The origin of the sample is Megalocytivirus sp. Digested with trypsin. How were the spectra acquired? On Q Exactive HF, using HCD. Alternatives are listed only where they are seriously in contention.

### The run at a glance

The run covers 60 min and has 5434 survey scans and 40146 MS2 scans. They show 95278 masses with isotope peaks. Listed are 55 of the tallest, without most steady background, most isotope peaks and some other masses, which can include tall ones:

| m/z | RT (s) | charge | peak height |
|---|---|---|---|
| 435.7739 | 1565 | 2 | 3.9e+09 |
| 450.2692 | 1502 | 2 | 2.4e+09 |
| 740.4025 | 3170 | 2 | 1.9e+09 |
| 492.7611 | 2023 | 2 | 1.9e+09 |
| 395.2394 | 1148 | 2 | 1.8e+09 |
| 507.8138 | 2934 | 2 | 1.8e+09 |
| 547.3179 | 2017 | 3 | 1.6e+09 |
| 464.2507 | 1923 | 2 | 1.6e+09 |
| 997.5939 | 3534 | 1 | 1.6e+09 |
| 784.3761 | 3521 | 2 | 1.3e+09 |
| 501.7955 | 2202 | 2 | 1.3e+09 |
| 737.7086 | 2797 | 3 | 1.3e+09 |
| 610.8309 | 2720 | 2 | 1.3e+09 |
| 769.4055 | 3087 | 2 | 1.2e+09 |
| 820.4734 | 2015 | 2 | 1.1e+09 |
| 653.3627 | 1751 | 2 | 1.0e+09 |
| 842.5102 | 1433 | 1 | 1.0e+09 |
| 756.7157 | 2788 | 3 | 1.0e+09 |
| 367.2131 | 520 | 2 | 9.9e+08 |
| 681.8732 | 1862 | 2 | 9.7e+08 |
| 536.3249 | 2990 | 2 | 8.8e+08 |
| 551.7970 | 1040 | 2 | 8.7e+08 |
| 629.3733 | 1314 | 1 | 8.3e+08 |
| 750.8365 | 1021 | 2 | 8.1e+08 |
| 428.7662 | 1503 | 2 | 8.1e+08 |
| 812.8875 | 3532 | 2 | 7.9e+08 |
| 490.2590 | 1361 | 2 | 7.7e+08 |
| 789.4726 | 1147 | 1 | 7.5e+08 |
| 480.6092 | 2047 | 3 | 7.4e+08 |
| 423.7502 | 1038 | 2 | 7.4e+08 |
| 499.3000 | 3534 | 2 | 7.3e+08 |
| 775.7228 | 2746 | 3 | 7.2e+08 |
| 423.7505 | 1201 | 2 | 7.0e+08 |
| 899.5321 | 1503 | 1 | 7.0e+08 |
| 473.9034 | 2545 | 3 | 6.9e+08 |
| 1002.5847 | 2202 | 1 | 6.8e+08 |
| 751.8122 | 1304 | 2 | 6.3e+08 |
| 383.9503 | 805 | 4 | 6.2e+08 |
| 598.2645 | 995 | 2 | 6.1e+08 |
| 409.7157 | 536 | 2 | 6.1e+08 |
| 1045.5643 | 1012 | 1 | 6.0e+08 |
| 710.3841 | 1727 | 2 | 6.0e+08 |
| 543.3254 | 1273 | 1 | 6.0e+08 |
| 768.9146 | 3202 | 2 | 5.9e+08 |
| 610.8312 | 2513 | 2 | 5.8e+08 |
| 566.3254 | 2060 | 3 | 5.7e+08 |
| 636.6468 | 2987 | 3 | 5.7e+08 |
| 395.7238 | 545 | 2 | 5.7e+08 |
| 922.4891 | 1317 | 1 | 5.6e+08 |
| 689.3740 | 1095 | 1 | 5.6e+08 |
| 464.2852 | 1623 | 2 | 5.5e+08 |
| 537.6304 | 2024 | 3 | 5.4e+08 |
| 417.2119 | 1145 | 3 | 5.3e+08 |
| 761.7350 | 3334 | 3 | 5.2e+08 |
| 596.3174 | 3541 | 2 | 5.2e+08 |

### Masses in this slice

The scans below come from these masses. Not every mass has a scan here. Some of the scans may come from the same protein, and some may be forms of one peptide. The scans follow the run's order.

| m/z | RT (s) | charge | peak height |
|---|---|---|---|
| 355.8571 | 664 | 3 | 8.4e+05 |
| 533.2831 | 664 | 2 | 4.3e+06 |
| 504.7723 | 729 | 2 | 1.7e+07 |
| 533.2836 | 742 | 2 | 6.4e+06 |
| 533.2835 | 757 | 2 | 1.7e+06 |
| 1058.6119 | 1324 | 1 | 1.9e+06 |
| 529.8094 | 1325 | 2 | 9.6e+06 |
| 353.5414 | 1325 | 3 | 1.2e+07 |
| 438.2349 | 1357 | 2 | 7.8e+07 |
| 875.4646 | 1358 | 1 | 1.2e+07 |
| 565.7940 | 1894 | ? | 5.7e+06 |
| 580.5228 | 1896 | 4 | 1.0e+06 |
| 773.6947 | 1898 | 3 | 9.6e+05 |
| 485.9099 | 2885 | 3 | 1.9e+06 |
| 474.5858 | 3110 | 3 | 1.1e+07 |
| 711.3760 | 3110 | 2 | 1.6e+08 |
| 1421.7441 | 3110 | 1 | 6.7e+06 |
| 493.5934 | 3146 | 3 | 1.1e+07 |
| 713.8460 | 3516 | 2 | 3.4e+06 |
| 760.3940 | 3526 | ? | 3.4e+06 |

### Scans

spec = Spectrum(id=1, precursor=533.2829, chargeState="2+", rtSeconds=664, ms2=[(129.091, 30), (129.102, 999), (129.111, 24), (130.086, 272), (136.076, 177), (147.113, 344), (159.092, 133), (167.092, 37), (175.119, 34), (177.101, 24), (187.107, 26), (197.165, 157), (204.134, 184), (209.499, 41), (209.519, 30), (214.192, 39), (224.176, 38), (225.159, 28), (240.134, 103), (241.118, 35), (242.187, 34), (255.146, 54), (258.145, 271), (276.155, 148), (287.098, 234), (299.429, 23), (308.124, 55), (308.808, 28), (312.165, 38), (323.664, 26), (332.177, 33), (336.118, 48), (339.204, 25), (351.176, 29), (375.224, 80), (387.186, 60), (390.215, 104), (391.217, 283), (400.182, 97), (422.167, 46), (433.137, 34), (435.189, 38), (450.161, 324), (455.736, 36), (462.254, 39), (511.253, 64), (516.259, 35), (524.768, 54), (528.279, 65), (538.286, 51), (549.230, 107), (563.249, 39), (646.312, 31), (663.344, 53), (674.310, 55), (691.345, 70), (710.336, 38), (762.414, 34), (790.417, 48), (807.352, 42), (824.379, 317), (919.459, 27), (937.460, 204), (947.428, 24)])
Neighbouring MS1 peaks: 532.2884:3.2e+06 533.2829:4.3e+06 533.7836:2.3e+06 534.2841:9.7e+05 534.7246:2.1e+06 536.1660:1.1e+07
Annotation: y1 +K at 147.11; y2 +E at 276.16; y3 +V at 375.22; y4 +Y at 538.29; y5 +D[Carbamidomethyl] at 710.34; y6 +N at 824.38; y7 +I at 937.46; b2 +KI at 242.19; b4 +ND[Carbamidomethyl] at 528.28; b5 +Y at 691.35; b6 +V at 790.42; b7 +E at 919.46; y1-H2O at 129.10; y1-NH3 at 130.09; y2-H2O at 258.15; y6-NH3 at 807.35; b2-H2O at 224.18; b2-NH3 at 225.16; b3-NH3 at 339.20; b4-NH3 at 511.25; b5-NH3 at 674.31; a2 at 214.19; a5 at 663.34; a6 at 762.41; precursor-NH3++ at 524.77; int. IND[Carbamidomethyl] at 400.18; int. D[Carbamidomethyl]YV at 435.19; int. ND[Carbamidomethyl]Y at 450.16; int. ND[Carbamidomethyl]YV at 549.23; int. IND[Carbamidomethyl]Y at 563.25; Y immonium at 136.08
Rank 1: KIND[Carbamidomethyl]YVEK (fairly confident, 90%)

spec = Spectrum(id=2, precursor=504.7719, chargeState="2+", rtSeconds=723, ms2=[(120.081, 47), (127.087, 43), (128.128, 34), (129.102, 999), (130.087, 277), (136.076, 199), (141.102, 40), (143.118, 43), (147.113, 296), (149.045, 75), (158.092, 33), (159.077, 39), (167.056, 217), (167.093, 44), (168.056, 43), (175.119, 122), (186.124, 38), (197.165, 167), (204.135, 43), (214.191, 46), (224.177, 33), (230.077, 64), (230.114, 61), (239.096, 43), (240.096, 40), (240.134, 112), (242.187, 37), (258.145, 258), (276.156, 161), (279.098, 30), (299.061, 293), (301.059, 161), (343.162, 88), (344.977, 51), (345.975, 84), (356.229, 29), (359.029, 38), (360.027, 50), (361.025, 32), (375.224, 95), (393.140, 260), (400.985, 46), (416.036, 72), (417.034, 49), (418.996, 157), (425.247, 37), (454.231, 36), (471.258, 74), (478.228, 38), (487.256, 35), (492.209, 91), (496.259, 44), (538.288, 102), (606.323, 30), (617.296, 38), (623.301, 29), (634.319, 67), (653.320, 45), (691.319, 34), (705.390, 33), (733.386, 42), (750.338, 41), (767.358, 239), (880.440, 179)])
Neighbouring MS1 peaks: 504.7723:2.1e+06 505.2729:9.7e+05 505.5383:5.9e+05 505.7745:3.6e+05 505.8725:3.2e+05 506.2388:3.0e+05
Compared with scan 1, this peptide measures about 57.02 Da lighter. The peaks in common include scan 1's b2, y1, y2, y3 and y4. Shifted by that mass: scan 1's b4 to 471.26, b5 to 634.32, b6 to 733.39, y5 to 653.32, y6 to 767.36.
Annotation: y1 +K at 147.11; y2 +E at 276.16; y3 +V at 375.22; y4 +Y at 538.29; y5 +D at 653.32; y6 +N at 767.36; y7 +I at 880.44; b2 +KI at 242.19; b3 +N at 356.23; b4 +D at 471.26; b5 +Y at 634.32; b6 +V at 733.39; y1-H2O at 129.10; y1-NH3 at 130.09; y2-H2O at 258.15; y6-NH3 at 750.34; b2-H2O at 224.18; b4-NH3 at 454.23; b5-NH3 at 617.30; a2 at 214.19; a5 at 606.32; a6 at 705.39; precursor-NH3++ at 496.26; int. IND at 343.16; int. NDY at 393.14; int. NDYV at 492.21; Y immonium at 136.08
Rank 1: KINDYVEK (confident, 99%)

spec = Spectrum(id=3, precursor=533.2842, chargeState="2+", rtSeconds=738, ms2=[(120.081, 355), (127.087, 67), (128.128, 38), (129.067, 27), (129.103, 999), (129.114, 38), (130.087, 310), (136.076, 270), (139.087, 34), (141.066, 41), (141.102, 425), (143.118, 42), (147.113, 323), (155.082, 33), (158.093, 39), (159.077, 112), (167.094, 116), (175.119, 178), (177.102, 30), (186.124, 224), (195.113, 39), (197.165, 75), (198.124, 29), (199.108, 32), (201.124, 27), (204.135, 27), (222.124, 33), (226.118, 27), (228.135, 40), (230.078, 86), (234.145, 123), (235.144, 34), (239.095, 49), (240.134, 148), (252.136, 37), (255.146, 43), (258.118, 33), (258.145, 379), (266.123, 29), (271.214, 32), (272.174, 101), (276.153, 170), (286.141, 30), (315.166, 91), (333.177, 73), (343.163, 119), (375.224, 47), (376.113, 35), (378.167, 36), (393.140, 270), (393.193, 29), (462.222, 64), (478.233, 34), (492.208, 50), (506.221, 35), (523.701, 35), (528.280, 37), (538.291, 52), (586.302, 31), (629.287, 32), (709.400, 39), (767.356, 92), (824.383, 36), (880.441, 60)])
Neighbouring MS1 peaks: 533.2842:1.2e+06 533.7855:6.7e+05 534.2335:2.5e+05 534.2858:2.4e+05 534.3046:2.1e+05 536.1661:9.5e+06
The same precursor as scan 1. A modification may sit on another residue here, which would move the fragments between the two sites. Recurring here: that scan's b4, y1, y2, y3 and y4.
Annotation: y1 +K at 147.11; y2 +E at 276.15; y3 +V at 375.22; y4 +Y at 538.29; y6 +ND at 767.36; y7 +I at 880.44; b1 +[Carbamidomethyl]-K at 186.12; b4 +IND at 528.28; y1-H2O at 129.10; y1-NH3 at 130.09; y2-H2O at 258.15; a2 at 271.21; int. IND at 343.16; int. DYV at 378.17; int. NDY at 393.14; int. NDYV at 492.21; int. INDY at 506.22; Y immonium at 136.08
Rank 1: [Carbamidomethyl]-KINDYVEK (leaning, 80%); or K[Carbamidomethyl]INDYVEK (doubtful, 10%)

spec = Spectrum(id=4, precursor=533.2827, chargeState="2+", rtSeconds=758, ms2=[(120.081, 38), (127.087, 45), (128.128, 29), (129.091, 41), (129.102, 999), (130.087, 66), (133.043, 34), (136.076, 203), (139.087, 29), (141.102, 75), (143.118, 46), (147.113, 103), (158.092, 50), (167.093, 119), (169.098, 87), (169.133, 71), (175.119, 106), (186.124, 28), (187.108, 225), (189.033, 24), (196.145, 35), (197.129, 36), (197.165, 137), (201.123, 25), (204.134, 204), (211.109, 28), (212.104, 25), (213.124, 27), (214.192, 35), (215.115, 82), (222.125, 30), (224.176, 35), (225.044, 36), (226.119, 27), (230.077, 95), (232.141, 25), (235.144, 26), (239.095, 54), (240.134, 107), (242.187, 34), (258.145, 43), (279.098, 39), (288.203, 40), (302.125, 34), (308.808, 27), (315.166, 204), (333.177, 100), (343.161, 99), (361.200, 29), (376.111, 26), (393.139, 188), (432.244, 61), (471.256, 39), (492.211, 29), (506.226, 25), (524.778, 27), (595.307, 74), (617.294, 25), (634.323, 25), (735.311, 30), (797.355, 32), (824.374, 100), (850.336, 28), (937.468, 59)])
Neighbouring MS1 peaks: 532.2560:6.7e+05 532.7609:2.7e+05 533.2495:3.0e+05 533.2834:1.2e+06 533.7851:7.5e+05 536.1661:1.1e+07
Annotation: y1 +K[Carbamidomethyl] at 204.13; y2 +E at 333.18; y3 +V at 432.24; y4 +Y at 595.31; y6 +ND at 824.37; y7 +I at 937.47; b2 +KI at 242.19; b4 +ND at 471.26; b5 +Y at 634.32; y1-H2O at 186.12; y1-NH3 at 187.11; y2-H2O at 315.17; b2-H2O at 224.18; b5-NH3 at 617.29; a2 at 214.19; precursor-NH3++ at 524.78; int. IND at 343.16; int. NDY at 393.14; int. NDYV at 492.21; int. INDY at 506.23; Y immonium at 136.08
Rank 1: KINDYVEK[Carbamidomethyl] (tentative, 45%); or KINDYVE[Carbamidomethyl]K (doubtful, 30%)

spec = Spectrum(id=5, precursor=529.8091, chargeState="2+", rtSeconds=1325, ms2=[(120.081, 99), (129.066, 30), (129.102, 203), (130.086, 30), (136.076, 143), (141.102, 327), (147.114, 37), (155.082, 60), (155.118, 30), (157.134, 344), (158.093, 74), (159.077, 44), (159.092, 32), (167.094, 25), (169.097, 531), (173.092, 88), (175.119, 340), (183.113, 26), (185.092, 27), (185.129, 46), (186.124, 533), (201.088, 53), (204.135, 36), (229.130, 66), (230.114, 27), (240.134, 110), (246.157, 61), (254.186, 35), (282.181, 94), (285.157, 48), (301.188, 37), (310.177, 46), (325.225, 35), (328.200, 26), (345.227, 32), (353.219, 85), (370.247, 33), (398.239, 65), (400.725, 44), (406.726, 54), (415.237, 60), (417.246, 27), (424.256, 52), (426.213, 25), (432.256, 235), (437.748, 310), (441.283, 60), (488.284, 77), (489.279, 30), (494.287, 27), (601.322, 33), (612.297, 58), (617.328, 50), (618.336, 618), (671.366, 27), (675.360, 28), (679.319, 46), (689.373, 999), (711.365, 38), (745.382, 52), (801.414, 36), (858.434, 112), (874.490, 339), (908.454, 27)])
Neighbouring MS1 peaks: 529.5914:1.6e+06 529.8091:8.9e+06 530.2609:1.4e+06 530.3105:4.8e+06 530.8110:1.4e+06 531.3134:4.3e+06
Annotation: y1 +R at 175.12; y2 +A at 246.16; y3 +V at 345.23; y4 +S at 432.26; y5 +W at 618.34; y6 +A at 689.37; y7 +K[Carbamidomethyl] at 874.49; y7++ at 437.75; y8++ +L at 494.29; b2 +AL at 185.13; b3 +K[Carbamidomethyl] at 370.25; b4 +A at 441.28; y1-NH3 at 158.09; y2-NH3 at 229.13; y3-NH3 at 328.20; y6-H2O at 671.37; b3-NH3 at 353.22; b4-NH3 at 424.26; a2 at 157.13; W immonium at 159.09
Rank 1: ALK[Carbamidomethyl]AWSVAR (fairly confident, 90%)

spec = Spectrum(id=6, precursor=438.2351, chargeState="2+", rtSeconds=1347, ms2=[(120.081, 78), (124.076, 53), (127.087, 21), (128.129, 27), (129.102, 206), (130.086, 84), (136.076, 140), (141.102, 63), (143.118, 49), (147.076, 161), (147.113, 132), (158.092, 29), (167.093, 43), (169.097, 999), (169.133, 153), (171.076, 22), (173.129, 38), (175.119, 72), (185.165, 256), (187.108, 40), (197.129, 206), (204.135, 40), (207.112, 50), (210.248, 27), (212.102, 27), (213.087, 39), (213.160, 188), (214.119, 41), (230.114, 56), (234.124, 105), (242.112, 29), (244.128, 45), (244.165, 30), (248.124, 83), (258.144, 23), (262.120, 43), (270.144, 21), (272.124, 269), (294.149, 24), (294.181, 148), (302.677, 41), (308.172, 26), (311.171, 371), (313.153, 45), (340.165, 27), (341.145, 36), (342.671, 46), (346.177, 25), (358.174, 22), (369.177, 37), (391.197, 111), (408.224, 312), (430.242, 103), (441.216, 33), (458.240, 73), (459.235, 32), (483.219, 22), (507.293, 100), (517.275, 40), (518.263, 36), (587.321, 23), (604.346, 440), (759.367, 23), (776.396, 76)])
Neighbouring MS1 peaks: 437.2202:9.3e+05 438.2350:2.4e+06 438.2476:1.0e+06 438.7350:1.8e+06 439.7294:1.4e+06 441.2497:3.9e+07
Annotation: y1 +K at 147.11; y2 +F at 294.18; y3 +N at 408.22; y4 +V at 507.29; y5 +P at 604.35; y5++ at 302.68; y6 +D[Carbamidomethyl] at 776.40; b2 +VD[Carbamidomethyl] at 272.12; b3 +P at 369.18; y1-H2O at 129.10; y1-NH3 at 130.09; y3-NH3 at 391.20; y5-NH3 at 587.32; y6-NH3 at 759.37; a2 at 244.13; int. PVN at 311.17; int. PVNF at 458.24; int. D[Carbamidomethyl]PVN at 483.22; F immonium at 120.08
Rank 1: VD[Carbamidomethyl]PVNFK (fairly confident, 90%)

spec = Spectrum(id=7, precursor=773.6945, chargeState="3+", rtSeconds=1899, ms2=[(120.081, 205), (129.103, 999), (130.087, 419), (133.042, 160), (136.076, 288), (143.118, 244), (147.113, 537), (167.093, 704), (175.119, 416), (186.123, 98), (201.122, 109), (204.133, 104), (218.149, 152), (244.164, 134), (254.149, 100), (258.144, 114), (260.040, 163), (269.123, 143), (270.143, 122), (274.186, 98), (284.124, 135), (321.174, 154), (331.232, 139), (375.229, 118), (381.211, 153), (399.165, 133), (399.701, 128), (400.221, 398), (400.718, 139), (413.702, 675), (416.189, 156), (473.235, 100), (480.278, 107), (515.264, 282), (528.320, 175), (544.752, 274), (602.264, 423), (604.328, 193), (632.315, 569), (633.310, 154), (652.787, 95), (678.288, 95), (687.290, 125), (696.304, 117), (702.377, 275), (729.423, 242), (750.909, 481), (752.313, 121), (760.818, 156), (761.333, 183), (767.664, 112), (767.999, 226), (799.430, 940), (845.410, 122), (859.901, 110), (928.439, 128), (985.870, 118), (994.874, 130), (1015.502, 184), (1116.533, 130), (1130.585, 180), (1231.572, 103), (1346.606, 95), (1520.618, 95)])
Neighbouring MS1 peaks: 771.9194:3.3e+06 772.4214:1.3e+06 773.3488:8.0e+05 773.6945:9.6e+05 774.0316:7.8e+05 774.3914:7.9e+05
Annotation: y1 +R at 175.12; y2 +V at 274.19; y3 +T at 375.23; y6 +PTE at 702.38; y7 +P at 799.43; y7++ at 400.22; y9 +SE at 1015.50; y10 +T at 1116.53; y11 +D at 1231.57; y12 +D at 1346.61; b5 at 632.32; b6++ +H[Carbamidomethyl] at 413.70; b8++ +FD at 544.75; b9++ +D at 602.26; b10++ +T at 652.79; b11++ +S at 696.30; b12 +E at 1520.62; b12++ at 760.82; b11-H2O++ at 687.29; b12-NH3++ at 752.31; F immonium at 120.08
Rank 1: NRDFVH[Carbamidomethyl]FDDTSEPPTETVR (fairly confident, 90%)

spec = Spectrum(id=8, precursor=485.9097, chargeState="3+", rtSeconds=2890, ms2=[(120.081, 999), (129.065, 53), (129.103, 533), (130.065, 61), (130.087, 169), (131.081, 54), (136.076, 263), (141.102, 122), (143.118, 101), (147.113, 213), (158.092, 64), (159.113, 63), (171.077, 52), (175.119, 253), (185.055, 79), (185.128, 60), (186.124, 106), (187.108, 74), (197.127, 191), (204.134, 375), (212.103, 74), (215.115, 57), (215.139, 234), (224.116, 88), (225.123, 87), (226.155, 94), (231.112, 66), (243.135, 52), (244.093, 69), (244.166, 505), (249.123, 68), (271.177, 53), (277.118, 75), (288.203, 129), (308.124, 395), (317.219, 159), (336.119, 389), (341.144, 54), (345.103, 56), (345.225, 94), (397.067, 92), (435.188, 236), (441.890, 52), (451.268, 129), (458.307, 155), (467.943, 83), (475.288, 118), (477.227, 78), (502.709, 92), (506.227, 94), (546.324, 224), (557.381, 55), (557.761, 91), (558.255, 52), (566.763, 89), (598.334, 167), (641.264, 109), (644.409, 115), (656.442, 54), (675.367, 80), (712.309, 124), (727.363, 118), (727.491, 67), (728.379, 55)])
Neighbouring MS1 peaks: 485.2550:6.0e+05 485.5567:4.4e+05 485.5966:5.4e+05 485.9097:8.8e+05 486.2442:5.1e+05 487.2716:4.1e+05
Annotation: y1 +K at 147.11; y2 +G at 204.13; y3 +L at 317.22; y3++ at 159.11; y5 +SA at 475.29; y6 +A at 546.32; y7 +E at 675.37; b2 +[Carbamidomethyl]-DY at 336.12; b3 +V at 435.19; b4 +A at 506.23; y1-H2O at 129.10; y1-NH3 at 130.09; y2-H2O at 186.12; y2-NH3 at 187.11; a2 at 308.12; int. AL at 185.13; int. FE-CO at 249.12; int. FE at 277.12; F immonium at 120.08; Y immonium at 136.08
Rank 1: [Carbamidomethyl]-DYVAQFEASALGK (tentative, 40%); or D[Carbamidomethyl]YVAQFEASALGK (doubtful, 35%)

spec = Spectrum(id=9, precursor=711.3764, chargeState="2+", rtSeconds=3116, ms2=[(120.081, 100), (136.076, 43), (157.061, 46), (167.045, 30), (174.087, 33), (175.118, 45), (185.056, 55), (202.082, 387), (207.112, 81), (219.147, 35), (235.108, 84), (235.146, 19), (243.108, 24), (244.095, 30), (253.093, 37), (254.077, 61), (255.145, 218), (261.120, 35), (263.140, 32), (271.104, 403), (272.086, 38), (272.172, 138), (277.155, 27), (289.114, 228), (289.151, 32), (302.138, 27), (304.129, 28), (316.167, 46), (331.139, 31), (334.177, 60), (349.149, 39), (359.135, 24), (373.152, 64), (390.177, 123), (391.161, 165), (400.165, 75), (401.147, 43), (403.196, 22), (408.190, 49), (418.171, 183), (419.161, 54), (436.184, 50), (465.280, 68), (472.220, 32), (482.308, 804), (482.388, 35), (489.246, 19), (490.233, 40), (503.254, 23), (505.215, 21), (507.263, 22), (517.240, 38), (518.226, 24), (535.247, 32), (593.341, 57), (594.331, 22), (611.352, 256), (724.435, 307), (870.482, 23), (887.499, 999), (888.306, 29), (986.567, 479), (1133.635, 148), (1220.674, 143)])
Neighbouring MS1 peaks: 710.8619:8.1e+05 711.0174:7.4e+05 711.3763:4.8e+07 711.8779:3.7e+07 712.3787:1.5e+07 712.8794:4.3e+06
Annotation: y1 +R at 175.12; y2 +P at 272.17; y4 +PL at 482.31; y5 +E at 611.35; y6 +L at 724.44; y7 +Y at 887.50; y8 +V at 986.57; y9 +F at 1133.64; y10 +S at 1220.67; b2 +SN at 202.08; b3 +S at 289.11; b4 +F at 436.18; b5 +V at 535.25; y2-NH3 at 255.15; y4-NH3 at 465.28; y5-H2O at 593.34; y5-NH3 at 594.33; b2-NH3 at 185.06; b3-H2O at 271.10; b3-NH3 at 272.09; b4-H2O at 418.17; b4-NH3 at 419.16; b5-H2O at 517.24; b5-NH3 at 518.23; a2 at 174.09; a3 at 261.12; a4 at 408.19; int. SF-CO at 207.11; int. SF at 235.11; int. VY-CO at 235.15; int. VY at 263.14; int. YL at 277.16; int. SFV-H2O at 316.17; int. NSF-H2O at 331.14; int. SFV at 334.18; int. NSF at 349.15; F immonium at 120.08; Y immonium at 136.08
Rank 1: SNSFVYLEPLPR (confident, 99%)

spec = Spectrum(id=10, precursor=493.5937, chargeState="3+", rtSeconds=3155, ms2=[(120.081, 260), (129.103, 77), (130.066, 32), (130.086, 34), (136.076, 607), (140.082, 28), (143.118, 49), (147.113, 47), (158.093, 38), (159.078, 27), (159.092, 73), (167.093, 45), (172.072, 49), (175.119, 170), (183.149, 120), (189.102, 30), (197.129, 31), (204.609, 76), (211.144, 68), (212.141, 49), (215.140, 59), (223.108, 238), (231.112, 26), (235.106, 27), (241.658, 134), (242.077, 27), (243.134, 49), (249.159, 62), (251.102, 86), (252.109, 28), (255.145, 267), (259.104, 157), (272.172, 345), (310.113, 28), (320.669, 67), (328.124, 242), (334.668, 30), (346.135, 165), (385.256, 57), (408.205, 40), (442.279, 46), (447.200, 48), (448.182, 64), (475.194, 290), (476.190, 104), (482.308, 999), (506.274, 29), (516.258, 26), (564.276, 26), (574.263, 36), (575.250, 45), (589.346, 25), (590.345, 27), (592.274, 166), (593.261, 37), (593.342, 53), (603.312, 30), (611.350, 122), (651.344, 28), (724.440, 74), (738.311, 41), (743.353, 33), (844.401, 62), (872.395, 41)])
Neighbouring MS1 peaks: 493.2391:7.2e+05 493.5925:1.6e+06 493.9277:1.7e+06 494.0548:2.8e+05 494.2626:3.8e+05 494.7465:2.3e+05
Against scan 9, this peptide measures about 57.02 Da heavier. The peaks in common include scan 9's y1, y2, y4, y5 and y6. Shifted by that mass: scan 9's b2 to 259.10, b3 to 346.14, b5 to 592.27.
Annotation: y1 +R at 175.12; y2 +P at 272.17; y3 +L at 385.26; y4 +P at 482.31; y4++ at 241.66; y5 +E at 611.35; y6 +L at 724.44; b2 +[Carbamidomethyl]-SN at 259.10; b3 +S at 346.14; b5 +FV at 592.27; y1-NH3 at 158.09; y2-NH3 at 255.15; y5-H2O at 593.34; b2-NH3 at 242.08; b3-H2O at 328.12; b4-H2O at 475.19; b5-H2O at 574.26; b5-NH3 at 575.25; b6-NH3 at 738.31; a2 at 231.11; a5 at 564.28; int. PL-CO at 183.15; int. PL at 211.14; int. LE-CO at 215.14; int. SF at 235.11; int. LE at 243.13; F immonium at 120.08; Y immonium at 136.08
Rank 1: [Carbamidomethyl]-SNSFVYLEPLPR (leaning, 70%)

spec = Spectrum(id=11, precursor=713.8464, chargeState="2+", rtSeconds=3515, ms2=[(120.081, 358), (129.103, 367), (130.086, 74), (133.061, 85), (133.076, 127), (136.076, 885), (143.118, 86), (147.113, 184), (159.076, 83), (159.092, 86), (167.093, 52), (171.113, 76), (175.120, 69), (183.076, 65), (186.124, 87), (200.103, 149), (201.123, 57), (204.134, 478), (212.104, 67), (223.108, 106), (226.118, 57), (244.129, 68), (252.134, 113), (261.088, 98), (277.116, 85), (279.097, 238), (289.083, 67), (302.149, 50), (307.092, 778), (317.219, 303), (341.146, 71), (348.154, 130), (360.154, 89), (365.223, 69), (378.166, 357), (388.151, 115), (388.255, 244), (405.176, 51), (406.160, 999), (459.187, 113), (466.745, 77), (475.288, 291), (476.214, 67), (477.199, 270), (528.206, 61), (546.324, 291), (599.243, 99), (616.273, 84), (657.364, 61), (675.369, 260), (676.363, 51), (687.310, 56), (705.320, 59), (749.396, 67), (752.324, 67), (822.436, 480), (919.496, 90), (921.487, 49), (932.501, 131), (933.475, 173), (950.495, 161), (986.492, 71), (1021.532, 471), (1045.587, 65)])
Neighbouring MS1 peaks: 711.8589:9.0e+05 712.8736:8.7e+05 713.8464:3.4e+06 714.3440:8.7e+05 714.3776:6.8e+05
Annotation: y1 +K at 147.11; y2 +G at 204.13; y3 +L at 317.22; y4 +A at 388.26; y5 +S at 475.29; y6 +A at 546.32; y7 +E at 675.37; y8 +F at 822.44; y9 +Q at 950.50; y10 +A at 1021.53; b2 +[Formyl]-DY at 307.09; b3 +V at 406.16; b4 +A at 477.20; b6 +QF at 752.32; y1-H2O at 129.10; y1-NH3 at 130.09; y2-H2O at 186.12; y9-NH3 at 933.48; y9-H2O++ at 466.75; b2-H2O at 289.08; b3-H2O at 388.15; b4-H2O at 459.19; a2 at 279.10; a3 at 378.17; int. VA-CO at 143.12; int. AS at 159.08; int. VA at 171.11; int. AQ at 200.10; int. FE at 277.12; int. FEA at 348.15; int. QFE at 405.18; int. AQFE at 476.21; F immonium at 120.08; Y immonium at 136.08
Rank 1: [Formyl]-DYVAQFEASALGK (leaning, 80%)

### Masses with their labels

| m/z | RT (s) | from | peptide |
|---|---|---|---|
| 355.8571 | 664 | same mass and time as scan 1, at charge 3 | KIND[Carbamidomethyl]YVEK |
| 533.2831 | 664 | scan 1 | KIND[Carbamidomethyl]YVEK |
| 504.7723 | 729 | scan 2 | KINDYVEK |
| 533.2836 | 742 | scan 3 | [Carbamidomethyl]-KINDYVEK (site uncertain) |
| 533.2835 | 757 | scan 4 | KINDYVEK[Carbamidomethyl] (only a guess) |
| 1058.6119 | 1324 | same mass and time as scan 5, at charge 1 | ALK[Carbamidomethyl]AWSVAR |
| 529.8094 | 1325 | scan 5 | ALK[Carbamidomethyl]AWSVAR |
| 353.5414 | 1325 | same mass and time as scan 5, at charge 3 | ALK[Carbamidomethyl]AWSVAR |
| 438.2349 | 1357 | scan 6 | VD[Carbamidomethyl]PVNFK |
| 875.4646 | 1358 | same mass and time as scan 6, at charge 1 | VD[Carbamidomethyl]PVNFK |
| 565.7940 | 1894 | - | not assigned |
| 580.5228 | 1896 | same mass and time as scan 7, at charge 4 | NRDFVH[Carbamidomethyl]FDDTSEPPTETVR |
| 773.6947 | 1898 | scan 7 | NRDFVH[Carbamidomethyl]FDDTSEPPTETVR |
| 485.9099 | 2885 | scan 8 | [Carbamidomethyl]-DYVAQFEASALGK (only a guess) |
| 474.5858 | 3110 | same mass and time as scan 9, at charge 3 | SNSFVYLEPLPR |
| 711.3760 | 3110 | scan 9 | SNSFVYLEPLPR |
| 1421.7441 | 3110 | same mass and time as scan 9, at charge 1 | SNSFVYLEPLPR |
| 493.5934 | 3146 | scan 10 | [Carbamidomethyl]-SNSFVYLEPLPR (uncertain) |
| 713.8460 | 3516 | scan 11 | [Formyl]-DYVAQFEASALGK (uncertain) |
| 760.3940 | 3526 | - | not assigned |